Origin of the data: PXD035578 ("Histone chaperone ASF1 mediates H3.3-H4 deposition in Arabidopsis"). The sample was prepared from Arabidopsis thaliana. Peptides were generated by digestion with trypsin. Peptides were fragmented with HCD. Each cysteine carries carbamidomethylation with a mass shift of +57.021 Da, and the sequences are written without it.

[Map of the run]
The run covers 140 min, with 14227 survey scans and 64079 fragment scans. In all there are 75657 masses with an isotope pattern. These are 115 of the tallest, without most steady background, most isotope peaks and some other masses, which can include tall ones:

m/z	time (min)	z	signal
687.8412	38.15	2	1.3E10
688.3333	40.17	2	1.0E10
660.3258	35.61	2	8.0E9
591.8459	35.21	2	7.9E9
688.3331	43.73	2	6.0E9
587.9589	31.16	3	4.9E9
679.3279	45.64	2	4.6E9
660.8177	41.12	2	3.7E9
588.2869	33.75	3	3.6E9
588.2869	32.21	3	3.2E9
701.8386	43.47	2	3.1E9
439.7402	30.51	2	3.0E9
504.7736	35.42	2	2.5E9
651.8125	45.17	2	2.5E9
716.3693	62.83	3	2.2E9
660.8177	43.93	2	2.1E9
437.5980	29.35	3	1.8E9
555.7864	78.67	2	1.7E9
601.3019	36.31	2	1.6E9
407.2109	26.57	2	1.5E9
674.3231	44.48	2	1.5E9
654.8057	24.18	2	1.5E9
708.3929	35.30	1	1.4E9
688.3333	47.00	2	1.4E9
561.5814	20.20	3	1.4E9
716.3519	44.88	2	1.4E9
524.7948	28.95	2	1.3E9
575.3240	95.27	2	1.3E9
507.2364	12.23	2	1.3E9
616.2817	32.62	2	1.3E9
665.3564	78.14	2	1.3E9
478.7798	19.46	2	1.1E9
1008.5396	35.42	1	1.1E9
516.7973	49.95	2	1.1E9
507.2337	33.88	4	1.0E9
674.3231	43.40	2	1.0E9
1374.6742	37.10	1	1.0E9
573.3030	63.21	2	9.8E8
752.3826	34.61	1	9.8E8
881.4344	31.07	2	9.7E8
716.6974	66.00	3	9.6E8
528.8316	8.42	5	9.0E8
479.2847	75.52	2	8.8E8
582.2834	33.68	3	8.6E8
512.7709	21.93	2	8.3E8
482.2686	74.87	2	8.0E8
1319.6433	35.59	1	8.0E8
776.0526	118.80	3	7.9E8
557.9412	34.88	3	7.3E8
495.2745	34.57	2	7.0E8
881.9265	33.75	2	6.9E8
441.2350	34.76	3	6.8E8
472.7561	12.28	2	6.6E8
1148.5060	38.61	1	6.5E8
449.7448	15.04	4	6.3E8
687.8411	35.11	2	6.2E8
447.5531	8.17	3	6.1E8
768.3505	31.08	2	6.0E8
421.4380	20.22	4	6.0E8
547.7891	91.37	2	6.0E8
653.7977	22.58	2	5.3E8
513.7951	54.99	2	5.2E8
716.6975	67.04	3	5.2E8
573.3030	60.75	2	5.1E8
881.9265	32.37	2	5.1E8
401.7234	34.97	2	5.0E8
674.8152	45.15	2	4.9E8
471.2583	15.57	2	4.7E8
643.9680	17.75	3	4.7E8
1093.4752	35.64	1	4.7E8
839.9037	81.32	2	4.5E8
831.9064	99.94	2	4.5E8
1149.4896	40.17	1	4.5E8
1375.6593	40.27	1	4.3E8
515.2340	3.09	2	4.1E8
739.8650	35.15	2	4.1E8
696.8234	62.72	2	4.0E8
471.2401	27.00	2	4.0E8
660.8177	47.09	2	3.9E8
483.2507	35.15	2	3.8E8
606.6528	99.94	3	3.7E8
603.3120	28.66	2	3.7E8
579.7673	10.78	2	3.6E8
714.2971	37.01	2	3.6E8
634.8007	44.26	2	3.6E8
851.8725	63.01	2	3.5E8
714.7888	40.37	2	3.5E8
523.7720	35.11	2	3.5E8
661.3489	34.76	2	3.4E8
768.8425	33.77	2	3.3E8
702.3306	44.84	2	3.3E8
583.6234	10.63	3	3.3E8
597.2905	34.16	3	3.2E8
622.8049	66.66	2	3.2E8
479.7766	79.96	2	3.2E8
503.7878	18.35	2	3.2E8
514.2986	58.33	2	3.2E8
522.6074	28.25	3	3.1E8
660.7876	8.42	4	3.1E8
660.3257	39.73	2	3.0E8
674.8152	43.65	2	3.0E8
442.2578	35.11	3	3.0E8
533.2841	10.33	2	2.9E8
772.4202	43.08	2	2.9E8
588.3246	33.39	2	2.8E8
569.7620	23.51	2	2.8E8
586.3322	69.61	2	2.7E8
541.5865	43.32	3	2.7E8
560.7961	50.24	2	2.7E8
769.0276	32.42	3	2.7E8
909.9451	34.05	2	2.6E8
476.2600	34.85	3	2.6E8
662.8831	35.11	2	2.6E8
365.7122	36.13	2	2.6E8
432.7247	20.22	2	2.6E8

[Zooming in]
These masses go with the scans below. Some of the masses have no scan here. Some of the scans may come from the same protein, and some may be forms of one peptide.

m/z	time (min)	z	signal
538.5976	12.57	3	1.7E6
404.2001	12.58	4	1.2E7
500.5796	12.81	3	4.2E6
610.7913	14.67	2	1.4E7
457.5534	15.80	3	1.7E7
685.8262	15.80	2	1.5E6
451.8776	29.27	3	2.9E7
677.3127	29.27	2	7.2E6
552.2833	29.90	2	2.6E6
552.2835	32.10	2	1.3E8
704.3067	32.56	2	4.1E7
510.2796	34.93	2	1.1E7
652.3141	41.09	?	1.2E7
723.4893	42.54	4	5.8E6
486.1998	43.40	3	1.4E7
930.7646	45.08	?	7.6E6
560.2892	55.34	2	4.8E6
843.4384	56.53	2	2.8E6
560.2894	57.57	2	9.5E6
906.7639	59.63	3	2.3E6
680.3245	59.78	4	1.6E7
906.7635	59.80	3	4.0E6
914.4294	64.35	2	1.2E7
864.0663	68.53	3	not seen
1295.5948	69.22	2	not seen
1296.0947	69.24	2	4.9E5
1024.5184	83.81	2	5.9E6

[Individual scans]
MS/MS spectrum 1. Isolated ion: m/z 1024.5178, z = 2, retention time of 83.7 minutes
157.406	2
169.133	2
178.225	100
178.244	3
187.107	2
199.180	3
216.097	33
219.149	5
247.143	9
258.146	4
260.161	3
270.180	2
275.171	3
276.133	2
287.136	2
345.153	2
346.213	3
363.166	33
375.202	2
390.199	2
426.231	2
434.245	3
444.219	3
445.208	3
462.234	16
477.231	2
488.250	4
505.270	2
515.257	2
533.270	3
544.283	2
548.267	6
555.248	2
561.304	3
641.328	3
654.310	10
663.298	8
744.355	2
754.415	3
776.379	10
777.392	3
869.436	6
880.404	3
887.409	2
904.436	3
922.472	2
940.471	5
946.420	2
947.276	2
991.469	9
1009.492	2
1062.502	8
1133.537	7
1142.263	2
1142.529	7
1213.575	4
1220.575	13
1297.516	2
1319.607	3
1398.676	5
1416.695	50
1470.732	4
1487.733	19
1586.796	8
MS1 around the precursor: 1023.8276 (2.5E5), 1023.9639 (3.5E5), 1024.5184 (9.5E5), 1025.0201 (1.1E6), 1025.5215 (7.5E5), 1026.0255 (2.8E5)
Sequence: SQFVVAPVSAASQLDASDQK (almost certain, 99%)
Peak assignments:
157.406	2	?
169.133	2	?
178.225	100	?
178.244	3	?
187.107	2	VS internal
199.180	3	?
216.097	33	b2
219.149	5	FV-CO internal
247.143	9	FV internal
258.146	4	y2-NH3
260.161	3	?
270.180	2	VVA internal
275.171	3	y2
276.133	2	QF internal
287.136	2	ASQ internal
345.153	2	b3-H2O
346.213	3	FVV internal
363.166	33	b3
375.202	2	QFV internal
390.199	2	y3
426.231	2	?
434.245	3	?
444.219	3	b4-H2O
445.208	3	b4-NH3
462.234	16	b4
477.231	2	y4
488.250	4	?
505.270	2	?
515.257	2	?
533.270	3	?
544.283	2	?
548.267	6	y5
555.248	2	?
561.304	3	b5
641.328	3	?
654.310	10	?
663.298	8	y6
744.355	2	?
754.415	3	?
776.379	10	y7
777.392	3	?
869.436	6	?
880.404	3	?
887.409	2	y8-NH3
904.436	3	y8
922.472	2	?
940.471	5	?
946.420	2	?
947.276	2	?
991.469	9	y9
1009.492	2	?
1062.502	8	y10
1133.537	7	y11
1142.263	2	?
1142.529	7	?
1213.575	4	?
1220.575	13	y12
1297.516	2	?
1319.607	3	?
1398.676	5	y14-H2O
1416.695	50	y14
1470.732	4	?
1487.733	19	y15
1586.796	8	y16

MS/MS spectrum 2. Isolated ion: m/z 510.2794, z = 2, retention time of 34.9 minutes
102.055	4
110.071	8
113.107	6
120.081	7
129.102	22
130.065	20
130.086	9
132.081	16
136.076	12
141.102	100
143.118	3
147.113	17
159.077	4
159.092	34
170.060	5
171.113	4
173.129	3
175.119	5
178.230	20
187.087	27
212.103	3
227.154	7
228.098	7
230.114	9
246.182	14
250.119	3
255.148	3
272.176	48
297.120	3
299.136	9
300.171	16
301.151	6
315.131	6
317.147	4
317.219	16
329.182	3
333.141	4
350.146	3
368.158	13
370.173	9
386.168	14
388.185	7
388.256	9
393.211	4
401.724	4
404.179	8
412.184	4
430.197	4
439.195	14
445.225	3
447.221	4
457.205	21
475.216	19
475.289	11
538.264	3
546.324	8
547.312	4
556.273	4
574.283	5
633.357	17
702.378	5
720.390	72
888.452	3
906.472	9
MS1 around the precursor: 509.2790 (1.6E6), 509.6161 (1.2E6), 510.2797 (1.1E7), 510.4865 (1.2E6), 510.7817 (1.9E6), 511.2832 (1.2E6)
Sequence: LWSSASAAVK (almost certain, 99%)
Peak assignments:
102.055	4	?
110.071	8	?
113.107	6	?
120.081	7	?
129.102	22	y1-H2O
130.065	20	?
130.086	9	y1-NH3
132.081	16	?
136.076	12	?
141.102	100	?
143.118	3	?
147.113	17	y1
159.077	4	?
159.092	34	imm W
170.060	5	?
171.113	4	?
173.129	3	?
175.119	5	?
178.230	20	?
187.087	27	?
212.103	3	ASA-H2O internal
227.154	7	?
228.098	7	?
230.114	9	ASA internal
246.182	14	y2
250.119	3	?
255.148	3	?
272.176	48	a2
297.120	3	?
299.136	9	?
300.171	16	b2
301.151	6	ASAA internal
315.131	6	?
317.147	4	SASA internal
317.219	16	y3
329.182	3	SAAV internal
333.141	4	SSAS internal
350.146	3	?
368.158	13	?
370.173	9	?
386.168	14	?
388.185	7	?
388.256	9	y4
393.211	4	?
401.724	4	?
404.179	8	?
412.184	4	?
430.197	4	?
439.195	14	?
445.225	3	y9-NH3++
447.221	4	?
457.205	21	?
475.216	19	?
475.289	11	y5
538.264	3	?
546.324	8	y6
547.312	4	?
556.273	4	?
574.283	5	?
633.357	17	y7
702.378	5	y8-H2O
720.390	72	y8
888.452	3	y9-H2O
906.472	9	y9

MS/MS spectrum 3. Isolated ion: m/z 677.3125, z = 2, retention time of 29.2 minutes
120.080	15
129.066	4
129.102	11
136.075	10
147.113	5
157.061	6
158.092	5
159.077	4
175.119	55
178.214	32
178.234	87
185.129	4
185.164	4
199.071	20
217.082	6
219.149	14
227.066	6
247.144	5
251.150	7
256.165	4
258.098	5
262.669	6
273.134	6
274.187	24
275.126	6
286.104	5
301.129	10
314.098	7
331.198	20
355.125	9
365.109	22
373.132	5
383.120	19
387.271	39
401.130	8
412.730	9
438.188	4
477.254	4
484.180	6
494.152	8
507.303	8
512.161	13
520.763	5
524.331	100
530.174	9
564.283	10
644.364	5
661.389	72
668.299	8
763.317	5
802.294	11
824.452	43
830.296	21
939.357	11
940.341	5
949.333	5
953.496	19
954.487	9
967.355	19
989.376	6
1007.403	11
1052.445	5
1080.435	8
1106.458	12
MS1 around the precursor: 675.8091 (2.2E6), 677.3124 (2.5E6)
Sequence: [-17.0265]-QDSSEYHHLVR (almost certain, 99%)
Peak assignments:
120.080	15	?
129.066	4	?
129.102	11	?
136.075	10	imm Y
147.113	5	?
157.061	6	?
158.092	5	y1-NH3
159.077	4	?
175.119	55	y1
178.214	32	?
178.234	87	?
185.129	4	?
185.164	4	?
199.071	20	a2
217.082	6	SE internal
219.149	14	?
227.066	6	b2
247.144	5	?
251.150	7	HL internal
256.165	4	?
258.098	5	?
262.669	6	?
273.134	6	YH-CO internal
274.187	24	y2
275.126	6	HH internal
286.104	5	a3
301.129	10	YH internal
314.098	7	b3
331.198	20	y5++
355.125	9	?
365.109	22	?
373.132	5	a4
383.120	19	b4-H2O
387.271	39	y3
401.130	8	b4
412.730	9	y6++
438.188	4	YHH internal
477.254	4	y7++
484.180	6	b8++
494.152	8	?
507.303	8	y4-NH3
512.161	13	b5-H2O
520.763	5	y8++
524.331	100	y4
530.174	9	b5
564.283	10	y9++
644.364	5	y5-NH3
661.389	72	y5
668.299	8	?
763.317	5	?
802.294	11	?
824.452	43	y6
830.296	21	b7
939.357	11	a8
940.341	5	?
949.333	5	?
953.496	19	y7
954.487	9	?
967.355	19	b8
989.376	6	?
1007.403	11	?
1052.445	5	a9
1080.435	8	b9
1106.458	12	?

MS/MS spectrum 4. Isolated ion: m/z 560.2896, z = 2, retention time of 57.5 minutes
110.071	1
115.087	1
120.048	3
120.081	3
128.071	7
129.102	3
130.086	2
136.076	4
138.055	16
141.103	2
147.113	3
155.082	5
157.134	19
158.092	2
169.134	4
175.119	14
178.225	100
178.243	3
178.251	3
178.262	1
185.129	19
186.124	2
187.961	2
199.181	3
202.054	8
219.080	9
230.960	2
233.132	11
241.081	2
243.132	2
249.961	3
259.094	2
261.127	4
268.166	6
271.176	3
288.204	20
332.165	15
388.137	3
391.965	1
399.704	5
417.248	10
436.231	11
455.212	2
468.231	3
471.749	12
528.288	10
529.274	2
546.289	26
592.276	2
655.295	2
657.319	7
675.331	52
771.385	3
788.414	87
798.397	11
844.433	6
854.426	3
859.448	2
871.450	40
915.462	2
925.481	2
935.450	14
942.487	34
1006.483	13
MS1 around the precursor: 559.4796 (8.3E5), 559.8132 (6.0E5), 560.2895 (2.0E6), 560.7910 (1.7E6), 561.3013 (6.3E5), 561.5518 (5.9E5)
Sequence: IAM[+15.9949]LEEELR (almost certain, 99%)
Peak assignments:
110.071	1	?
115.087	1	?
120.048	3	?
120.081	3	?
128.071	7	?
129.102	3	?
130.086	2	?
136.076	4	?
138.055	16	?
141.103	2	?
147.113	3	?
155.082	5	?
157.134	19	a2
158.092	2	y1-NH3
169.134	4	?
175.119	14	y1
178.225	100	?
178.243	3	?
178.251	3	?
178.262	1	?
185.129	19	b2
186.124	2	?
187.961	2	?
199.181	3	?
202.054	8	?
219.080	9	AM[+15.9949] internal
230.960	2	?
233.132	11	M[+15.9949]L-CO internal
241.081	2	EE-H2O internal
243.132	2	LE internal
249.961	3	?
259.094	2	EE internal
261.127	4	M[+15.9949]L internal
268.166	6	b3-CH4SO
271.176	3	y2-NH3
288.204	20	y2
332.165	15	b3
388.137	3	EEE internal
391.965	1	?
399.704	5	?
417.248	10	y3
436.231	11	y7-CH4SO++
455.212	2	?
468.231	3	y7++
471.749	12	?
528.288	10	precursor-CH4SO++
529.274	2	?
546.289	26	y4
592.276	2	?
655.295	2	?
657.319	7	y5-H2O
675.331	52	y5
771.385	3	y6-NH3
788.414	87	y6
798.397	11	?
844.433	6	?
854.426	3	?
859.448	2	?
871.450	40	y7-CH4SO
915.462	2	?
925.481	2	?
935.450	14	y7
942.487	34	y8-CH4SO
1006.483	13	y8

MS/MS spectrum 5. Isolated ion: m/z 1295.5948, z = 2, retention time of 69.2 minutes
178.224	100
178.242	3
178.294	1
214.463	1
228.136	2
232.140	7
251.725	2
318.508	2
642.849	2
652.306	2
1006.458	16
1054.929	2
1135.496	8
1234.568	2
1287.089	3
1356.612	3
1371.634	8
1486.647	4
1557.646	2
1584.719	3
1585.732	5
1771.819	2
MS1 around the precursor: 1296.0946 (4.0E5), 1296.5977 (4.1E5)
Sequence: VQESNNFSVVDHVEPQEAAYDGR (highly likely, 90%)
Peak assignments:
178.224	100	?
178.242	3	?
178.294	1	?
214.463	1	?
228.136	2	b2
232.140	7	y2
251.725	2	?
318.508	2	?
642.849	2	?
652.306	2	y6
1006.458	16	y9
1054.929	2	?
1135.496	8	y10
1234.568	2	y11
1287.089	3	precursor-NH3++
1356.612	3	b12
1371.634	8	y12
1486.647	4	y13
1557.646	2	?
1584.719	3	b14
1585.732	5	y14
1771.819	2	y16

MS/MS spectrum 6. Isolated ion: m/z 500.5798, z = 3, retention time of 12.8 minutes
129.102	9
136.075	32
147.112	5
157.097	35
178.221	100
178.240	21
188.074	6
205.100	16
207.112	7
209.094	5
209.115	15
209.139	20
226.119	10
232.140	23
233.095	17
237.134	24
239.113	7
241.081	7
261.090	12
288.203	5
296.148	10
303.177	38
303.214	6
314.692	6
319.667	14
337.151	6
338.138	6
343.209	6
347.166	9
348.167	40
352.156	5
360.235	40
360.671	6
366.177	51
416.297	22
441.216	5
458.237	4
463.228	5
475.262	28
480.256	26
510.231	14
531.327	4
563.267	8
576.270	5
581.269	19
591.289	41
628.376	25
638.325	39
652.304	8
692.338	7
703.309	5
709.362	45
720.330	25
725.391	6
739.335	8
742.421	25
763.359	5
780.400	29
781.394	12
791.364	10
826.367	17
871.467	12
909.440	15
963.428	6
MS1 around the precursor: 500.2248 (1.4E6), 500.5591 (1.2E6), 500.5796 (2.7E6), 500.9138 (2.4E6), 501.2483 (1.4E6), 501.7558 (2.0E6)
Sequence: HVEPQEAAYDGRK (almost certain, 99%)
Peak assignments:
129.102	9	y1-H2O
136.075	32	imm Y
147.112	5	y1
157.097	35	?
178.221	100	?
178.240	21	?
188.074	6	?
205.100	16	?
207.112	7	?
209.094	5	?
209.115	15	?
209.139	20	a2
226.119	10	PQ internal
232.140	23	?
233.095	17	?
237.134	24	b2
239.113	7	?
241.081	7	?
261.090	12	?
288.203	5	?
296.148	10	b5++
303.177	38	?
303.214	6	y2
314.692	6	?
319.667	14	y5++
337.151	6	?
338.138	6	?
343.209	6	y3-NH3
347.166	9	?
348.167	40	b3-H2O
352.156	5	b6-NH3++
360.235	40	y3
360.671	6	b6++
366.177	51	b3
416.297	22	?
441.216	5	?
458.237	4	y4-NH3
463.228	5	b4
475.262	28	y4
480.256	26	?
510.231	14	?
531.327	4	?
563.267	8	?
576.270	5	?
581.269	19	?
591.289	41	b5
628.376	25	?
638.325	39	y5
652.304	8	?
692.338	7	y6-NH3
703.309	5	b6-NH3
709.362	45	y6
720.330	25	b6
725.391	6	?
739.335	8	?
742.421	25	?
763.359	5	?
780.400	29	y7
781.394	12	?
791.364	10	b7
826.367	17	?
871.467	12	?
909.440	15	y8
963.428	6	?

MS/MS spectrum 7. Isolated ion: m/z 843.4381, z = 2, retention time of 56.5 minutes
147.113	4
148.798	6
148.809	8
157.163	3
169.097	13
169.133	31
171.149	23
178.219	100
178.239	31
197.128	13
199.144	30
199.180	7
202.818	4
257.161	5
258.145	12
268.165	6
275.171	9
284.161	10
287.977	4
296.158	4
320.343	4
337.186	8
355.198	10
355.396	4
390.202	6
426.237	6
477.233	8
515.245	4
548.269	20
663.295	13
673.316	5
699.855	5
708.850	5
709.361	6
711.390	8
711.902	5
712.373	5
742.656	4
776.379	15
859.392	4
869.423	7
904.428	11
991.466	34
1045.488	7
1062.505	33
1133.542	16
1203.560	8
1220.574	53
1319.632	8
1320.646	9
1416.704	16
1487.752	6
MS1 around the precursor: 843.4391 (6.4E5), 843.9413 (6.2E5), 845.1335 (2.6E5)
Compared with scan 1, this peptide measures about 362.16 Da lighter. Shared peaks include scan 1's y6, y7, y8, y9, y10, y11, y12 and y14. Shifted by that mass: that scan's b5 to 199.144 (b2 here).
Sequence: VVAPVSAASQLDASDQK (almost certain, 99%)
Peak assignments:
147.113	4	y1
148.798	6	?
148.809	8	?
157.163	3	?
169.097	13	AP internal
169.133	31	PV-CO internal
171.149	23	a2
178.219	100	?
178.239	31	?
197.128	13	PV internal
199.144	30	b2
199.180	7	?
202.818	4	?
257.161	5	y2-H2O
258.145	12	y2-NH3
268.165	6	VAP internal
275.171	9	y2
284.161	10	PVS internal
287.977	4	?
296.158	4	?
320.343	4	?
337.186	8	?
355.198	10	APVS internal
355.396	4	?
390.202	6	y3
426.237	6	PVSAA internal
477.233	8	y4
515.245	4	?
548.269	20	y5
663.295	13	y6
673.316	5	?
699.855	5	y14-H2O++
708.850	5	y14++
709.361	6	?
711.390	8	?
711.902	5	?
712.373	5	?
742.656	4	?
776.379	15	y7
859.392	4	?
869.423	7	?
904.428	11	y8
991.466	34	y9
1045.488	7	y10-NH3
1062.505	33	y10
1133.542	16	y11
1203.560	8	y12-NH3
1220.574	53	y12
1319.632	8	y13
1320.646	9	y13 13C
1416.704	16	y14
1487.752	6	?

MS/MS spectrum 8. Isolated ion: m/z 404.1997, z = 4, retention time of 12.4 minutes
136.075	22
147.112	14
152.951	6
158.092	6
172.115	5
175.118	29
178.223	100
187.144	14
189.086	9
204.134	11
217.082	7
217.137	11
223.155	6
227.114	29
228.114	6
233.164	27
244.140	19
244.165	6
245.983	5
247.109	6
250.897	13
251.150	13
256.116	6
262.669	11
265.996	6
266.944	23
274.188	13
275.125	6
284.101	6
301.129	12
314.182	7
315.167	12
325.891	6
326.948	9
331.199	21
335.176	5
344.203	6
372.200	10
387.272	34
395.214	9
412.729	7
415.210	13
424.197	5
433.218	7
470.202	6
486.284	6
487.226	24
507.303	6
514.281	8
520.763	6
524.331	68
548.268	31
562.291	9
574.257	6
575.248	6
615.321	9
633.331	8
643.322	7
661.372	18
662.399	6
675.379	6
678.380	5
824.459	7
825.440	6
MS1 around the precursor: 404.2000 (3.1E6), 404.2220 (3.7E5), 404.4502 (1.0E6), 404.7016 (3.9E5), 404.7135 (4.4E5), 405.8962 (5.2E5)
Compared with scan 3, the neutral mass is about 260.16 Da heavier. The peaks in common include scan 3's y1, y2, y3, y4, y5++, y6, y6++ and y8++. Moved by the same mass: scan 3's b2 to 487.226 (b4 here), b3 to 574.257 (b5 here).
Sequence: SRQDSSEYHHLVR (almost certain, 99%)
Peak assignments:
136.075	22	imm Y
147.112	14	?
152.951	6	?
158.092	6	y1-NH3
172.115	5	?
175.118	29	y1
178.223	100	?
187.144	14	?
189.086	9	?
204.134	11	?
217.082	7	?
217.137	11	?
223.155	6	?
227.114	29	b2-NH3
228.114	6	?
233.164	27	?
244.140	19	b2
244.165	6	?
245.983	5	?
247.109	6	?
250.897	13	?
251.150	13	?
256.116	6	?
262.669	11	y4++
265.996	6	?
266.944	23	?
274.188	13	y2
275.125	6	?
284.101	6	?
301.129	12	?
314.182	7	?
315.167	12	?
325.891	6	?
326.948	9	?
331.199	21	y5++
335.176	5	?
344.203	6	a3
372.200	10	b3
387.272	34	y3
395.214	9	?
412.729	7	y6++
415.210	13	?
424.197	5	?
433.218	7	?
470.202	6	b4-NH3
486.284	6	?
487.226	24	b4
507.303	6	y4-NH3
514.281	8	?
520.763	6	y8++
524.331	68	y4
548.268	31	?
562.291	9	?
574.257	6	b5
575.248	6	?
615.321	9	?
633.331	8	?
643.322	7	?
661.372	18	?
662.399	6	?
675.379	6	?
678.380	5	?
824.459	7	y6
825.440	6	?

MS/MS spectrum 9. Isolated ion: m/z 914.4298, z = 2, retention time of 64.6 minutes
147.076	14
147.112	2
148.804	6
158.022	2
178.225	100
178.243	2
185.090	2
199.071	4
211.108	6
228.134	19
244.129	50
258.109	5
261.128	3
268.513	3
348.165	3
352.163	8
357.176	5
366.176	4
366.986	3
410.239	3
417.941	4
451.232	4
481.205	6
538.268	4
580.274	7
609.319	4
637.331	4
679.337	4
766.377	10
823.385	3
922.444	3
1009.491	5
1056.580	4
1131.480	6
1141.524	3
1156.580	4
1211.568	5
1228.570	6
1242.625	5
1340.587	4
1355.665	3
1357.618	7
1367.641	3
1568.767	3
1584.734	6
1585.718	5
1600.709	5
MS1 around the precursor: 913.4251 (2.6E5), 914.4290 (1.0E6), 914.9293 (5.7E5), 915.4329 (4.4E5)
Against scan 5, this peptide measures about 762.33 Da lighter. Shared peaks include scan 5's b2 and b14. Moved by the same mass: scan 5's y9 to 244.129 (y2 here), y14 to 823.385 (y7 here), y16 to 1009.491 (y9 here).
Sequence: VQESNNFSVVDHVEPQ (highly likely, 90%)
Peak assignments:
147.076	14	y1
147.112	2	?
148.804	6	?
158.022	2	?
178.225	100	?
178.243	2	?
185.090	2	?
199.071	4	?
211.108	6	b2-NH3
228.134	19	b2
244.129	50	y2
258.109	5	?
261.128	3	?
268.513	3	?
348.165	3	HVE-H2O internal
352.163	8	VDH internal
357.176	5	b3
366.176	4	HVE internal
366.986	3	?
410.239	3	?
417.941	4	?
451.232	4	VVDH internal
481.205	6	DHVE internal
538.268	4	?
580.274	7	?
609.319	4	?
637.331	4	?
679.337	4	?
766.377	10	?
823.385	3	y7
922.444	3	?
1009.491	5	y9
1056.580	4	?
1131.480	6	?
1141.524	3	?
1156.580	4	?
1211.568	5	?
1228.570	6	?
1242.625	5	?
1340.587	4	?
1355.665	3	?
1357.618	7	?
1367.641	3	?
1568.767	3	?
1584.734	6	b14
1585.718	5	?
1600.709	5	y14

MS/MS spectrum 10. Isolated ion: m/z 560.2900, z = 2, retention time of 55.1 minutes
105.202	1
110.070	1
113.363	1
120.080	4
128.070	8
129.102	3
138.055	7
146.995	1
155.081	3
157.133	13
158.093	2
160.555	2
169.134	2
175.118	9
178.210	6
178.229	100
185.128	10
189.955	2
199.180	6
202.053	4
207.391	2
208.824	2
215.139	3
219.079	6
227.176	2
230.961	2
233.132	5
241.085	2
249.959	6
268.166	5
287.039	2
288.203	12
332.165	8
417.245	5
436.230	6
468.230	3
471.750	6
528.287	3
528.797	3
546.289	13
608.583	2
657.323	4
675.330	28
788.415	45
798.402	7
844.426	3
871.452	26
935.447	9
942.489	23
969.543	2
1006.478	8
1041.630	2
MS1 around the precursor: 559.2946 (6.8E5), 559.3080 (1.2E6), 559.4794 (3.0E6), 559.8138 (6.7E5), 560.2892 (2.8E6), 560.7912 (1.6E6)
The same precursor as scan 4, but 2 min earlier. Shared peaks include that scan's y2, y3, y4, y5, y6, y7, y7++ and y8.
Sequence: IAM[+15.9949]LEEELR (almost certain, 99%)
Peak assignments:
105.202	1	?
110.070	1	?
113.363	1	?
120.080	4	?
128.070	8	?
129.102	3	?
138.055	7	?
146.995	1	?
155.081	3	?
157.133	13	a2
158.093	2	y1-NH3
160.555	2	?
169.134	2	?
175.118	9	y1
178.210	6	?
178.229	100	?
185.128	10	b2
189.955	2	?
199.180	6	?
202.053	4	?
207.391	2	?
208.824	2	?
215.139	3	?
219.079	6	?
227.176	2	?
230.961	2	?
233.132	5	?
241.085	2	?
249.959	6	?
268.166	5	b3-CH4SO
287.039	2	?
288.203	12	y2
332.165	8	b3
417.245	5	y3
436.230	6	y7-CH4SO++
468.230	3	y7++
471.750	6	?
528.287	3	precursor-CH4SO++
528.797	3	?
546.289	13	y4
608.583	2	?
657.323	4	y5-H2O
675.330	28	y5
788.415	45	y6
798.402	7	?
844.426	3	?
871.452	26	y7-CH4SO
935.447	9	y7
942.489	23	y8-CH4SO
969.543	2	?
1006.478	8	y8
1041.630	2	?

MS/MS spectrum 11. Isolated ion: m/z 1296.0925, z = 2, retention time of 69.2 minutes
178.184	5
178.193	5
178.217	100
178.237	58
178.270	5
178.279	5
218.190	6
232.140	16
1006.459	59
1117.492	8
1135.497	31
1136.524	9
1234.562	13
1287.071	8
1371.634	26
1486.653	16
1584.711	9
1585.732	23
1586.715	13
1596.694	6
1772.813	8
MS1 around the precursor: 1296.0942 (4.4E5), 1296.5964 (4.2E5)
Sequence: VQESNNFSVVDHVEPQEAAYDGR with an M+1 precursor (highly likely, 85%)
Peak assignments:
178.184	5	?
178.193	5	?
178.217	100	?
178.237	58	?
178.270	5	?
178.279	5	?
218.190	6	?
232.140	16	y2
1006.459	59	y9
1117.492	8	y20++
1135.497	31	y10
1136.524	9	?
1234.562	13	y11
1287.071	8	precursor-NH3++
1371.634	26	y12
1486.653	16	y13
1584.711	9	b14
1585.732	23	y14
1586.715	13	?
1596.694	6	?
1772.813	8	?

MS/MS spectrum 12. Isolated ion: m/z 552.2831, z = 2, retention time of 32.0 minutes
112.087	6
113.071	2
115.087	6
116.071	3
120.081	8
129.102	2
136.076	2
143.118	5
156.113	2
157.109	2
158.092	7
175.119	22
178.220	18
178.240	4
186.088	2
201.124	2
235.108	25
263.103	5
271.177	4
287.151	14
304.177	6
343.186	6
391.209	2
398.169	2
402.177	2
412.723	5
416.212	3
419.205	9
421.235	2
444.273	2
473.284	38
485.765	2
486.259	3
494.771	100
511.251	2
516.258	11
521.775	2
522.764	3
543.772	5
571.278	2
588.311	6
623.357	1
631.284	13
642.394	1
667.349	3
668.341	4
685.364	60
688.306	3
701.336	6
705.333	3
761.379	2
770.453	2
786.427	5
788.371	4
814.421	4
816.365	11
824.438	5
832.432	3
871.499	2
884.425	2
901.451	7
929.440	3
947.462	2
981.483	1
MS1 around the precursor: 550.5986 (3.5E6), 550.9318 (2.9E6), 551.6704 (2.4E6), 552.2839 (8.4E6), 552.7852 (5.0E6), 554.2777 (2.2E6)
Sequence: DFRPDGQLR (almost certain, 99%)
Peak assignments:
112.087	6	imm R-NH3
113.071	2	?
115.087	6	?
116.071	3	?
120.081	8	imm F
129.102	2	?
136.076	2	?
143.118	5	?
156.113	2	?
157.109	2	y1-H2O
158.092	7	y1-NH3
175.119	22	y1
178.220	18	?
178.240	4	?
186.088	2	GQ internal
201.124	2	?
235.108	25	a2
263.103	5	b2
271.177	4	y2-NH3
287.151	14	?
304.177	6	FR internal
343.186	6	y6++
391.209	2	a3
398.169	2	PDGQ internal
402.177	2	b3-NH3
412.723	5	y7-NH3++
416.212	3	?
419.205	9	b3
421.235	2	y7++
444.273	2	?
473.284	38	y4
485.765	2	y8-H2O++
486.259	3	y8-NH3++
494.771	100	y8++
511.251	2	PDGQL internal
516.258	11	b4
521.775	2	?
522.764	3	?
543.772	5	precursor-NH3++
571.278	2	?
588.311	6	y5
623.357	1	?
631.284	13	b5
642.394	1	?
667.349	3	y6-H2O
668.341	4	y6-NH3
685.364	60	y6
688.306	3	b6
701.336	6	?
705.333	3	?
761.379	2	?
770.453	2	?
786.427	5	?
788.371	4	a7
814.421	4	?
816.365	11	b7
824.438	5	y7-NH3
832.432	3	?
871.499	2	?
884.425	2	?
901.451	7	?
929.440	3	?
947.462	2	?
981.483	1	?

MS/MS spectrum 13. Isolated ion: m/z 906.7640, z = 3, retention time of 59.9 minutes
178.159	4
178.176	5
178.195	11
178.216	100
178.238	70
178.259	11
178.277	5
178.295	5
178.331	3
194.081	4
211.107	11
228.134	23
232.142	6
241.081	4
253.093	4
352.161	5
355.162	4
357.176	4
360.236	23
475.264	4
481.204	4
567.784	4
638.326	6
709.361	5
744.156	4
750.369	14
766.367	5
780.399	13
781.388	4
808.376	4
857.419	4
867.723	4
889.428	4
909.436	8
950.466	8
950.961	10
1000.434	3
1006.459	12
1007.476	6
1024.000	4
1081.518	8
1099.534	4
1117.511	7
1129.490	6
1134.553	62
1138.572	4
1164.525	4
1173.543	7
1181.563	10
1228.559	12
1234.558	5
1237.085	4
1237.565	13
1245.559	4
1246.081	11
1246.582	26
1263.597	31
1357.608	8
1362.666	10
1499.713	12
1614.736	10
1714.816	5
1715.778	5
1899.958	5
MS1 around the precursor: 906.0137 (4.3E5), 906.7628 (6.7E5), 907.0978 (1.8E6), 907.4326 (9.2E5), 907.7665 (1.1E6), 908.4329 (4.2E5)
Compared with scan 5, this peptide measures about 128.10 Da heavier. Recurring here: that scan's b2. Moved by the same mass: that scan's y2 to 360.236 (y3 here), y6 to 780.399 (y7 here), y9 to 1134.553 (y10 here), y10 to 1263.597 (y11 here), y11 to 1362.666 (y12 here).
Sequence: VQESNNFSVVDHVEPQEAAYDGRK (almost certain, 99%)
Peak assignments:
178.159	4	?
178.176	5	?
178.195	11	?
178.216	100	?
178.238	70	?
178.259	11	?
178.277	5	?
178.295	5	?
178.331	3	?
194.081	4	?
211.107	11	b2-NH3
228.134	23	b2
232.142	6	?
241.081	4	?
253.093	4	DH internal
352.161	5	VDH internal
355.162	4	EPQ internal
357.176	4	b3
360.236	23	y3
475.264	4	y4
481.204	4	DHVE internal
567.784	4	y10++
638.326	6	y5
709.361	5	y6
744.156	4	?
750.369	14	y13++
766.367	5	?
780.399	13	y7
781.388	4	?
808.376	4	?
857.419	4	y15++
867.723	4	?
889.428	4	?
909.436	8	y8
950.466	8	y17++
950.961	10	y17++ 13C
1000.434	3	?
1006.459	12	?
1007.476	6	?
1024.000	4	y18++
1081.518	8	?
1099.534	4	?
1117.511	7	?
1129.490	6	?
1134.553	62	y10
1138.572	4	?
1164.525	4	?
1173.543	7	?
1181.563	10	y21++
1228.559	12	?
1234.558	5	?
1237.085	4	y22-H2O++
1237.565	13	y22-NH3++
1245.559	4	?
1246.081	11	y22++
1246.582	26	y11-NH3
1263.597	31	y11
1357.608	8	?
1362.666	10	y12
1499.713	12	y13
1614.736	10	y14
1714.816	5	?
1715.778	5	?
1899.958	5	?

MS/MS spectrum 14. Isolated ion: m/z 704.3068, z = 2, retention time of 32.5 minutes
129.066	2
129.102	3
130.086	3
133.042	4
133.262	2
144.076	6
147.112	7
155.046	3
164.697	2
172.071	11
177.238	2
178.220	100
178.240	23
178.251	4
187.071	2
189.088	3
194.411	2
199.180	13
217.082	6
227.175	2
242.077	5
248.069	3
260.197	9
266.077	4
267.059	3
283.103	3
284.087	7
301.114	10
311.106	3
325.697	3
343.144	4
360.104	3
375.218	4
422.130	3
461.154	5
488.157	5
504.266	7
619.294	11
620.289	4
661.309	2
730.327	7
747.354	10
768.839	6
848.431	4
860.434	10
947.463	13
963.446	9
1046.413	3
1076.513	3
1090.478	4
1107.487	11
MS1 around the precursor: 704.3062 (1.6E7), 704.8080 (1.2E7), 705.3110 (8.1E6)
Sequence: NGECSLQDEDLK (almost certain, 99%)
Peak assignments:
129.066	2	?
129.102	3	y1-H2O
130.086	3	y1-NH3
133.042	4	imm C(cam)
133.262	2	?
144.076	6	a2
147.112	7	y1
155.046	3	b2-NH3
164.697	2	?
172.071	11	b2
177.238	2	?
178.220	100	?
178.240	23	?
178.251	4	?
187.071	2	?
189.088	3	?
194.411	2	?
199.180	13	?
217.082	6	?
227.175	2	?
242.077	5	?
248.069	3	?
260.197	9	y2
266.077	4	?
267.059	3	?
283.103	3	b3-H2O
284.087	7	b3-NH3
301.114	10	b3
311.106	3	?
325.697	3	?
343.144	4	?
360.104	3	DED internal
375.218	4	y3
422.130	3	?
461.154	5	?
488.157	5	?
504.266	7	y4
619.294	11	y5
620.289	4	?
661.309	2	?
730.327	7	y6-NH3
747.354	10	y6
768.839	6	?
848.431	4	?
860.434	10	y7
947.463	13	y8
963.446	9	?
1046.413	3	?
1076.513	3	?
1090.478	4	y9-NH3
1107.487	11	y9

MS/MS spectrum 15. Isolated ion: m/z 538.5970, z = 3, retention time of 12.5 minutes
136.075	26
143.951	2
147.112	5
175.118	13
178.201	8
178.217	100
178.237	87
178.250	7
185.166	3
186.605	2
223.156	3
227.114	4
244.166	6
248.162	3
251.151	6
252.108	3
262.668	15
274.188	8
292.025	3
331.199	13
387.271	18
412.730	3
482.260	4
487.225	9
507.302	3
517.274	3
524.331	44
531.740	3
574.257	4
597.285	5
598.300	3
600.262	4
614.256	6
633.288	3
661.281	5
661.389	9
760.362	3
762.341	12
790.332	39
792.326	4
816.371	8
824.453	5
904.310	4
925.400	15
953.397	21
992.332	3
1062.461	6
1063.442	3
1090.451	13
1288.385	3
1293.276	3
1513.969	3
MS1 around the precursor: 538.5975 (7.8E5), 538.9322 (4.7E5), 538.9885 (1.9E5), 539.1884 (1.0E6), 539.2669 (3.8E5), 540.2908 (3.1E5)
The same neutral mass as scan 8, at another charge and at about the same time. Shared peaks include that scan's y1, y2, y3, y4, y4++, y5++, y6 and y6++.
Sequence: SRQDSSEYHHLVR (almost certain, 99%)
Peak assignments:
136.075	26	imm Y
143.951	2	?
147.112	5	?
175.118	13	y1
178.201	8	?
178.217	100	?
178.237	87	?
178.250	7	?
185.166	3	?
186.605	2	b3++
223.156	3	HL-CO internal
227.114	4	b2-NH3
244.166	6	?
248.162	3	?
251.151	6	HL internal
252.108	3	?
262.668	15	y4++
274.188	8	y2
292.025	3	?
331.199	13	y5++
387.271	18	y3
412.730	3	y6++
482.260	4	?
487.225	9	b4
507.302	3	y4-NH3
517.274	3	?
524.331	44	y4
531.740	3	?
574.257	4	b5
597.285	5	?
598.300	3	?
600.262	4	?
614.256	6	b10++
633.288	3	?
661.281	5	?
661.389	9	y5
760.362	3	?
762.341	12	a7
790.332	39	b7
792.326	4	?
816.371	8	?
824.453	5	y6
904.310	4	?
925.400	15	a8
953.397	21	b8
992.332	3	?
1062.461	6	a9
1063.442	3	?
1090.451	13	b9
1288.385	3	?
1293.276	3	?
1513.969	3	?

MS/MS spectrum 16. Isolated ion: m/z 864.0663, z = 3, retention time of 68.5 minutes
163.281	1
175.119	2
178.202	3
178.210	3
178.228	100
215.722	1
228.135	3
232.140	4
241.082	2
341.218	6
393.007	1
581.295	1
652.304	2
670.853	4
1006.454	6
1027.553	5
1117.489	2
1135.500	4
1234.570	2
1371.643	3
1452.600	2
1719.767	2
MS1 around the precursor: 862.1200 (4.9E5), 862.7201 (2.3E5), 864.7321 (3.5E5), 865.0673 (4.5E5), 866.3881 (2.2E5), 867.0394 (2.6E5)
Same neutral mass as scan 5, at another charge. The peaks in common include scan 5's b2, y2, y6, y9, y10 and y11.
Sequence: VQESNNFSVVDHVEPQEAAYDGR (highly likely, 90%)
Peak assignments:
163.281	1	?
175.119	2	y1
178.202	3	?
178.210	3	?
178.228	100	?
215.722	1	?
228.135	3	b2
232.140	4	y2
241.082	2	?
341.218	6	?
393.007	1	?
581.295	1	?
652.304	2	y6
670.853	4	?
1006.454	6	y9
1027.553	5	?
1117.489	2	?
1135.500	4	y10
1234.570	2	y11
1371.643	3	?
1452.600	2	?
1719.767	2	?

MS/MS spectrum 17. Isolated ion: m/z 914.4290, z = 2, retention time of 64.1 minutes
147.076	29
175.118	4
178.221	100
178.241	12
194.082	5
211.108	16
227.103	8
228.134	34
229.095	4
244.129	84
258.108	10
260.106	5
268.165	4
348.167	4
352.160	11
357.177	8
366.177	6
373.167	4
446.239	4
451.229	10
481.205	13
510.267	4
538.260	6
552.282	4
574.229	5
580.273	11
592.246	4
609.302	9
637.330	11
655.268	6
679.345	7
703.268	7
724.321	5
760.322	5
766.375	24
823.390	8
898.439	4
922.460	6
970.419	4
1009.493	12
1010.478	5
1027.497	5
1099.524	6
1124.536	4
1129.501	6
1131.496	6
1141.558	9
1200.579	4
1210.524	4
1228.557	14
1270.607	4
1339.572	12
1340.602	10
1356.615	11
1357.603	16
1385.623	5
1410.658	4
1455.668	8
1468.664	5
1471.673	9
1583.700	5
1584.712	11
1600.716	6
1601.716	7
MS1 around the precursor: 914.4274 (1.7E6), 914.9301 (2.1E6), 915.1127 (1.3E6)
Same precursor as scan 9 and at about the same time. Recurring here: scan 9's b2, b3, b14, y1, y2, y7, y9 and y14.
Sequence: VQESNNFSVVDHVEPQ (almost certain, 99%)
Peak assignments:
147.076	29	y1
175.118	4	?
178.221	100	?
178.241	12	?
194.082	5	?
211.108	16	b2-NH3
227.103	8	y2-NH3
228.134	34	b2
229.095	4	NN internal
244.129	84	y2
258.108	10	QE internal
260.106	5	?
268.165	4	?
348.167	4	HVE-H2O internal
352.160	11	VDH internal
357.177	8	b3
366.177	6	HVE internal
373.167	4	y3
446.239	4	?
451.229	10	VVDH internal
481.205	13	DHVE internal
510.267	4	?
538.260	6	?
552.282	4	?
574.229	5	?
580.273	11	?
592.246	4	?
609.302	9	y5
637.330	11	?
655.268	6	b6-NH3
679.345	7	?
703.268	7	?
724.321	5	y6
760.322	5	?
766.375	24	?
823.390	8	y7
898.439	4	?
922.460	6	y8
970.419	4	?
1009.493	12	y9
1010.478	5	?
1027.497	5	?
1099.524	6	?
1124.536	4	?
1129.501	6	?
1131.496	6	?
1141.558	9	?
1200.579	4	?
1210.524	4	?
1228.557	14	?
1270.607	4	y11
1339.572	12	b12-NH3
1340.602	10	?
1356.615	11	b12
1357.603	16	?
1385.623	5	?
1410.658	4	?
1455.668	8	b13
1468.664	5	?
1471.673	9	y13
1583.700	5	y14-NH3
1584.712	11	b14
1600.716	6	y14
1601.716	7	y14 13C

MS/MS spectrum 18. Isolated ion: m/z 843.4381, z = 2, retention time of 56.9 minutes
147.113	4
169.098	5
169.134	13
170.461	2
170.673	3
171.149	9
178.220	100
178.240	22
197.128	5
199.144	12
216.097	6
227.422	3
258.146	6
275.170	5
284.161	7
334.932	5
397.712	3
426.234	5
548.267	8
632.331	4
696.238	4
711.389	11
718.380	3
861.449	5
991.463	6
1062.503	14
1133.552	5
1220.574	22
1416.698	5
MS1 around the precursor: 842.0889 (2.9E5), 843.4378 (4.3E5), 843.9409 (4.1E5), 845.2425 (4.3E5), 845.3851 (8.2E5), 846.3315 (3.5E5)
Same precursor as scan 7 and at about the same time. Shared peaks include scan 7's y1, y2, y5, y9, y10, y11, y12 and y14.
Sequence: VVAPVSAASQLDASDQK (almost certain, 99%)
Peak assignments:
147.113	4	y1
169.098	5	?
169.134	13	?
170.461	2	?
170.673	3	?
171.149	9	a2
178.220	100	?
178.240	22	?
197.128	5	?
199.144	12	b2
216.097	6	?
227.422	3	?
258.146	6	y2-NH3
275.170	5	y2
284.161	7	PVS internal
334.932	5	?
397.712	3	?
426.234	5	PVSAA internal
548.267	8	y5
632.331	4	?
696.238	4	?
711.389	11	?
718.380	3	?
861.449	5	?
991.463	6	y9
1062.503	14	y10
1133.552	5	y11
1220.574	22	y12
1416.698	5	y14

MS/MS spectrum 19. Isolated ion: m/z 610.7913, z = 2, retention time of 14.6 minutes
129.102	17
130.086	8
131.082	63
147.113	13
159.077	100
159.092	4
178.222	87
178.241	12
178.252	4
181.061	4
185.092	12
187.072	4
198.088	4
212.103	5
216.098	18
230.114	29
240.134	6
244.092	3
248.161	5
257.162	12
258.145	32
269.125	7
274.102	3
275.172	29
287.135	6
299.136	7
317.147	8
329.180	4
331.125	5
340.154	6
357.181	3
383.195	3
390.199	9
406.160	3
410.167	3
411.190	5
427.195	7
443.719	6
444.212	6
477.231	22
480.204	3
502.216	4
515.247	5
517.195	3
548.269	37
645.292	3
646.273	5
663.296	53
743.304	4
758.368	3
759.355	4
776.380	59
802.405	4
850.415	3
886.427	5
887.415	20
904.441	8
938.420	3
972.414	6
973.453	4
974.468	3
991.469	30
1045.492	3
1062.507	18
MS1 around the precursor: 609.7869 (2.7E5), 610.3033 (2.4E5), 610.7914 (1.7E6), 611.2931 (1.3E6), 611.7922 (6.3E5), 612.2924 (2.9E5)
Relative to scan 7, this peptide measures about 465.29 Da lighter. Shared peaks include that scan's y3, y4, y5, y6, y7, y8, y9 and y10.
Sequence: SAASQLDASDQK (almost certain, 99%)
Peak assignments:
129.102	17	y1-H2O
130.086	8	y1-NH3
131.082	63	a2
147.113	13	y1
159.077	100	b2
159.092	4	?
178.222	87	?
178.241	12	?
178.252	4	?
181.061	4	?
185.092	12	?
187.072	4	DA internal
198.088	4	SQ-H2O internal
212.103	5	b3-H2O
216.098	18	SQ internal
230.114	29	b3
240.134	6	?
244.092	3	DQ internal
248.161	5	?
257.162	12	y2-H2O
258.145	32	y2-NH3
269.125	7	ASQ-H2O internal
274.102	3	DAS internal
275.172	29	y2
287.135	6	ASQ internal
299.136	7	b4-H2O
317.147	8	b4
329.180	4	SQL internal
331.125	5	SDQ internal
340.154	6	?
357.181	3	QLD internal
383.195	3	?
390.199	9	y3
406.160	3	?
410.167	3	?
411.190	5	?
427.195	7	b5-H2O
443.719	6	y8-H2O++
444.212	6	y8-NH3++
477.231	22	y4
480.204	3	?
502.216	4	?
515.247	5	?
517.195	3	?
548.269	37	y5
645.292	3	?
646.273	5	y6-NH3
663.296	53	y6
743.304	4	?
758.368	3	y7-H2O
759.355	4	y7-NH3
776.380	59	y7
802.405	4	?
850.415	3	?
886.427	5	y8-H2O
887.415	20	y8-NH3
904.441	8	y8
938.420	3	?
972.414	6	?
973.453	4	y9-H2O
974.468	3	?
991.469	30	y9
1045.492	3	?
1062.507	18	y10

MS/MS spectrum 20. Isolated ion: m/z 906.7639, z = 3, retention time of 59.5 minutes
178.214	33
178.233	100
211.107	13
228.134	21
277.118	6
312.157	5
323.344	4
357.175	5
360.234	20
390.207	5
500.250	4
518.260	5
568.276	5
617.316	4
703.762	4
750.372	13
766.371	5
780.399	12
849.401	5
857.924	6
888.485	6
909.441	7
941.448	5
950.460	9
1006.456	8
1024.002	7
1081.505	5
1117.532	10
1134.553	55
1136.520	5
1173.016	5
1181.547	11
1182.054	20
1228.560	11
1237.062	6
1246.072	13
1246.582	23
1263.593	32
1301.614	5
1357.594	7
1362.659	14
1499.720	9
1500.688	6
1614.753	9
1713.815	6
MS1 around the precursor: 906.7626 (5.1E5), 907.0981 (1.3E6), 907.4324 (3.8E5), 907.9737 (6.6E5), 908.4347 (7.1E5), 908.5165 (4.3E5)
Same precursor as scan 13 and at about the same time. The peaks in common include scan 13's y12, y13, y13++, y14, y17++, y18++, y21++ and y22++.
Sequence: VQESNNFSVVDHVEPQEAAYDGRK (almost certain, 99%)
Peak assignments:
178.214	33	?
178.233	100	?
211.107	13	b2-NH3
228.134	21	b2
277.118	6	?
312.157	5	?
323.344	4	?
357.175	5	b3
360.234	20	y3
390.207	5	?
500.250	4	?
518.260	5	?
568.276	5	?
617.316	4	?
703.762	4	?
750.372	13	y13++
766.371	5	?
780.399	12	y7
849.401	5	?
857.924	6	?
888.485	6	?
909.441	7	y8
941.448	5	y17-H2O++
950.460	9	y17++
1006.456	8	?
1024.002	7	y18++
1081.505	5	?
1117.532	10	y10-NH3
1134.553	55	y10
1136.520	5	?
1173.016	5	?
1181.547	11	y21++
1182.054	20	y21++ 13C
1228.560	11	?
1237.062	6	y22-H2O++
1246.072	13	y22++
1246.582	23	y11-NH3
1263.593	32	y11
1301.614	5	?
1357.594	7	?
1362.659	14	y12
1499.720	9	y13
1500.688	6	?
1614.753	9	y14
1713.815	6	y15

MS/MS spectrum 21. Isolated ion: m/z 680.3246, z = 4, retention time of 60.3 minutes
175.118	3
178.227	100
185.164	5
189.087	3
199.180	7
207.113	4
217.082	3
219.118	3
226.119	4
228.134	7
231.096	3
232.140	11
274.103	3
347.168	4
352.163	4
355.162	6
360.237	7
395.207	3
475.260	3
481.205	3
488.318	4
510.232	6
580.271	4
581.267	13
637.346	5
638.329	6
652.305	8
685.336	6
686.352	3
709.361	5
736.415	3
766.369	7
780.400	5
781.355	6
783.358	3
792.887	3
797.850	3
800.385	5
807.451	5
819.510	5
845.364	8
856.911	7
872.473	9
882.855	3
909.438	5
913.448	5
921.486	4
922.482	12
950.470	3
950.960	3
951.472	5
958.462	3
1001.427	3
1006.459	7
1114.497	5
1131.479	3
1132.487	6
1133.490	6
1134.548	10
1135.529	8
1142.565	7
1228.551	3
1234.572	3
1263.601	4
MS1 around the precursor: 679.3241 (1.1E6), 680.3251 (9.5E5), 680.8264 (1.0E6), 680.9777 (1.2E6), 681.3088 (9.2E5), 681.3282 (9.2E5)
The same neutral mass as scan 20, at another charge. Shared peaks include scan 20's b2, y3, y7, y8, y10, y11 and y17++.
Sequence: VQESNNFSVVDHVEPQEAAYDGRK (highly likely, 90%)
Peak assignments:
175.118	3	?
178.227	100	?
185.164	5	?
189.087	3	?
199.180	7	?
207.113	4	?
217.082	3	?
219.118	3	?
226.119	4	?
228.134	7	b2
231.096	3	?
232.140	11	?
274.103	3	?
347.168	4	?
352.163	4	?
355.162	6	?
360.237	7	y3
395.207	3	?
475.260	3	y4
481.205	3	?
488.318	4	?
510.232	6	?
580.271	4	?
581.267	13	?
637.346	5	?
638.329	6	y5
652.305	8	?
685.336	6	?
686.352	3	?
709.361	5	y6
736.415	3	?
766.369	7	?
780.400	5	y7
781.355	6	?
783.358	3	?
792.887	3	?
797.850	3	?
800.385	5	?
807.451	5	?
819.510	5	?
845.364	8	?
856.911	7	?
872.473	9	?
882.855	3	?
909.438	5	y8
913.448	5	?
921.486	4	?
922.482	12	?
950.470	3	y17++
950.960	3	?
951.472	5	?
958.462	3	?
1001.427	3	?
1006.459	7	?
1114.497	5	?
1131.479	3	?
1132.487	6	?
1133.490	6	?
1134.548	10	y10
1135.529	8	?
1142.565	7	?
1228.551	3	?
1234.572	3	?
1263.601	4	y11

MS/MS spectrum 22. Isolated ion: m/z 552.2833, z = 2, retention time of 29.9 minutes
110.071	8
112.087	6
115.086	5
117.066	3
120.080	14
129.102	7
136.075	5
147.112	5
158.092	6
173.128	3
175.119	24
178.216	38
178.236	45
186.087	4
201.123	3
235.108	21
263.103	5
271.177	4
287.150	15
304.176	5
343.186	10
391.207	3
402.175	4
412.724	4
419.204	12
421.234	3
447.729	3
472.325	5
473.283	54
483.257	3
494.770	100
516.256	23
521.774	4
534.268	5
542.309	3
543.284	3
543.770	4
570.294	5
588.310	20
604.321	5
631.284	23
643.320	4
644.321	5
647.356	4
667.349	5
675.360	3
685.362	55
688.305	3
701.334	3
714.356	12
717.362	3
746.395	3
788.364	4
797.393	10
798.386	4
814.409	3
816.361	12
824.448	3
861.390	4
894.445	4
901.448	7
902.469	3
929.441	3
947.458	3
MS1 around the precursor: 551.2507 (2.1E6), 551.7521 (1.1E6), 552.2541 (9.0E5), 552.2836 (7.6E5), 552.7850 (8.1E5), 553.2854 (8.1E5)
The same precursor as scan 12, but 2 min earlier. Recurring here: that scan's b7, y1, y4, y5, y6, y6++, y7++ and y8++.
Sequence: DFRPDGQLR (almost certain, 99%)
Peak assignments:
110.071	8	?
112.087	6	imm R-NH3
115.086	5	?
117.066	3	?
120.080	14	imm F
129.102	7	?
136.075	5	?
147.112	5	?
158.092	6	y1-NH3
173.128	3	?
175.119	24	y1
178.216	38	?
178.236	45	?
186.087	4	GQ internal
201.123	3	?
235.108	21	a2
263.103	5	b2
271.177	4	y2-NH3
287.150	15	?
304.176	5	FR internal
343.186	10	y6++
391.207	3	a3
402.175	4	b3-NH3
412.724	4	y7-NH3++
419.204	12	b3
421.234	3	y7++
447.729	3	?
472.325	5	?
473.283	54	y4
483.257	3	?
494.770	100	y8++
516.256	23	b4
521.774	4	?
534.268	5	?
542.309	3	?
543.284	3	?
543.770	4	precursor-NH3++
570.294	5	y5-H2O
588.310	20	y5
604.321	5	?
631.284	23	b5
643.320	4	?
644.321	5	?
647.356	4	?
667.349	5	y6-H2O
675.360	3	?
685.362	55	y6
688.305	3	b6
701.334	3	?
714.356	12	?
717.362	3	?
746.395	3	?
788.364	4	a7
797.393	10	?
798.386	4	?
814.409	3	?
816.361	12	b7
824.448	3	?
861.390	4	?
894.445	4	?
901.448	7	a8
902.469	3	?
929.441	3	b8
947.458	3	?

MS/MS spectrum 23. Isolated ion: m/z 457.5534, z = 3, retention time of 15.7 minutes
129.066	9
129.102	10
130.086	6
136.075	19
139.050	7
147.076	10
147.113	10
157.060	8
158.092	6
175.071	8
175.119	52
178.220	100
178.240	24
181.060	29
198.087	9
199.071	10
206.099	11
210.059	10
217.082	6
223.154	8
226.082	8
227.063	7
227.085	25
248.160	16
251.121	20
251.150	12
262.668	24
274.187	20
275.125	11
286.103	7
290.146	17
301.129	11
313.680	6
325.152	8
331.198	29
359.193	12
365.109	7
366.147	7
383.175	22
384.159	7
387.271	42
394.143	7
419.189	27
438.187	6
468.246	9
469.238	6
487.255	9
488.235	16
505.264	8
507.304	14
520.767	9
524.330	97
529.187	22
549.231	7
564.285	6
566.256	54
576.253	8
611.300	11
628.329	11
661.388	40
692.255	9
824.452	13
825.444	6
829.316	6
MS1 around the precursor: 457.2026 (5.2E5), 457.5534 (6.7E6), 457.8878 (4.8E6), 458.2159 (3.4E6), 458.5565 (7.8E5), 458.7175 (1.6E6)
Relative to scan 3, this peptide measures about 17.03 Da heavier. Shared peaks include that scan's y2, y3, y4, y5, y5++, y6, y8++ and y9++.
Sequence: QDSSEYHHLVR (almost certain, 99%)
Peak assignments:
129.066	9	?
129.102	10	?
130.086	6	?
136.075	19	imm Y
139.050	7	?
147.076	10	SS-CO internal
147.113	10	?
157.060	8	SS-H2O internal
158.092	6	y1-NH3
175.071	8	SS internal
175.119	52	y1
178.220	100	?
178.240	24	?
181.060	29	?
198.087	9	?
199.071	10	SE-H2O internal
206.099	11	?
210.059	10	?
217.082	6	SE internal
223.154	8	HL-CO internal
226.082	8	b2-H2O
227.063	7	b2-NH3
227.085	25	?
248.160	16	?
251.121	20	?
251.150	12	HL internal
262.668	24	y4++
274.187	20	y2
275.125	11	HH internal
286.103	7	?
290.146	17	?
301.129	11	YH internal
313.680	6	?
325.152	8	?
331.198	29	y5++
359.193	12	?
365.109	7	?
366.147	7	?
383.175	22	?
384.159	7	?
387.271	42	y3
394.143	7	?
419.189	27	?
438.187	6	YHH internal
468.246	9	y7-H2O++
469.238	6	?
487.255	9	?
488.235	16	?
505.264	8	?
507.304	14	y4-NH3
520.767	9	y8++
524.330	97	y4
529.187	22	b5-H2O
549.231	7	b9++
564.285	6	y9++
566.256	54	?
576.253	8	?
611.300	11	?
628.329	11	?
661.388	40	y5
692.255	9	b6-H2O
824.452	13	y6
825.444	6	?
829.316	6	b7-H2O

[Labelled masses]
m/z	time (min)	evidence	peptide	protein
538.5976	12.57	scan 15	SRQDSSEYHHLVR	TOUSLED
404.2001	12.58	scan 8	SRQDSSEYHHLVR	TOUSLED
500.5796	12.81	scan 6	HVEPQEAAYDGRK	TOUSLED
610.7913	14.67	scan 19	SAASQLDASDQK	TOUSLED
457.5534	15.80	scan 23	QDSSEYHHLVR	TOUSLED
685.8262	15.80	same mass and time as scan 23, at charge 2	QDSSEYHHLVR	TOUSLED
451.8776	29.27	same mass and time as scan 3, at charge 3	[-17.0265]-QDSSEYHHLVR	TOUSLED
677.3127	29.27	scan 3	[-17.0265]-QDSSEYHHLVR	TOUSLED
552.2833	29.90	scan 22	DFRPDGQLR	TOUSLED
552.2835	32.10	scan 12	DFRPDGQLR	TOUSLED
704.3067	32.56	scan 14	NGECSLQDEDLK	TOUSLED
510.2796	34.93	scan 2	LWSSASAAVK	TOUSLED
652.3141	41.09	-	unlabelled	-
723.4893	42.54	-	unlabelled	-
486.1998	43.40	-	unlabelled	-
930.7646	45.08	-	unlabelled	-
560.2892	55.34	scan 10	IAM[+15.9949]LEEELR	TOUSLED
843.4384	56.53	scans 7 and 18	VVAPVSAASQLDASDQK	TOUSLED
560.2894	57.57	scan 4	IAM[+15.9949]LEEELR	TOUSLED
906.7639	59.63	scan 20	VQESNNFSVVDHVEPQEAAYDGRK	TOUSLED
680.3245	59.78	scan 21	VQESNNFSVVDHVEPQEAAYDGRK	TOUSLED
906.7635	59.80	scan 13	VQESNNFSVVDHVEPQEAAYDGRK	TOUSLED
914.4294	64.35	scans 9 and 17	VQESNNFSVVDHVEPQ	TOUSLED
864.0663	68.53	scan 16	VQESNNFSVVDHVEPQEAAYDGR	TOUSLED
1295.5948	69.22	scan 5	VQESNNFSVVDHVEPQEAAYDGR	TOUSLED
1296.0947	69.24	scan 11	VQESNNFSVVDHVEPQEAAYDGR with an M+1 precursor	TOUSLED
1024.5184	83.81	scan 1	SQFVVAPVSAASQLDASDQK	TOUSLED

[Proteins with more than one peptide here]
- Scans 1, 2, 3, 4, 5, 6, 7, 8, 9, 10, 11, 12, 13, 14, 15, 16, 17, 18, 19, 20, 21, 22 and 23: 13 peptides of Serine/threonine-protein kinase TOUSLED (TOUSLED, Q39238). These scans cover residues 55-64, 101-124, 163-203, 209-217 and 219-231 of its 688 residues.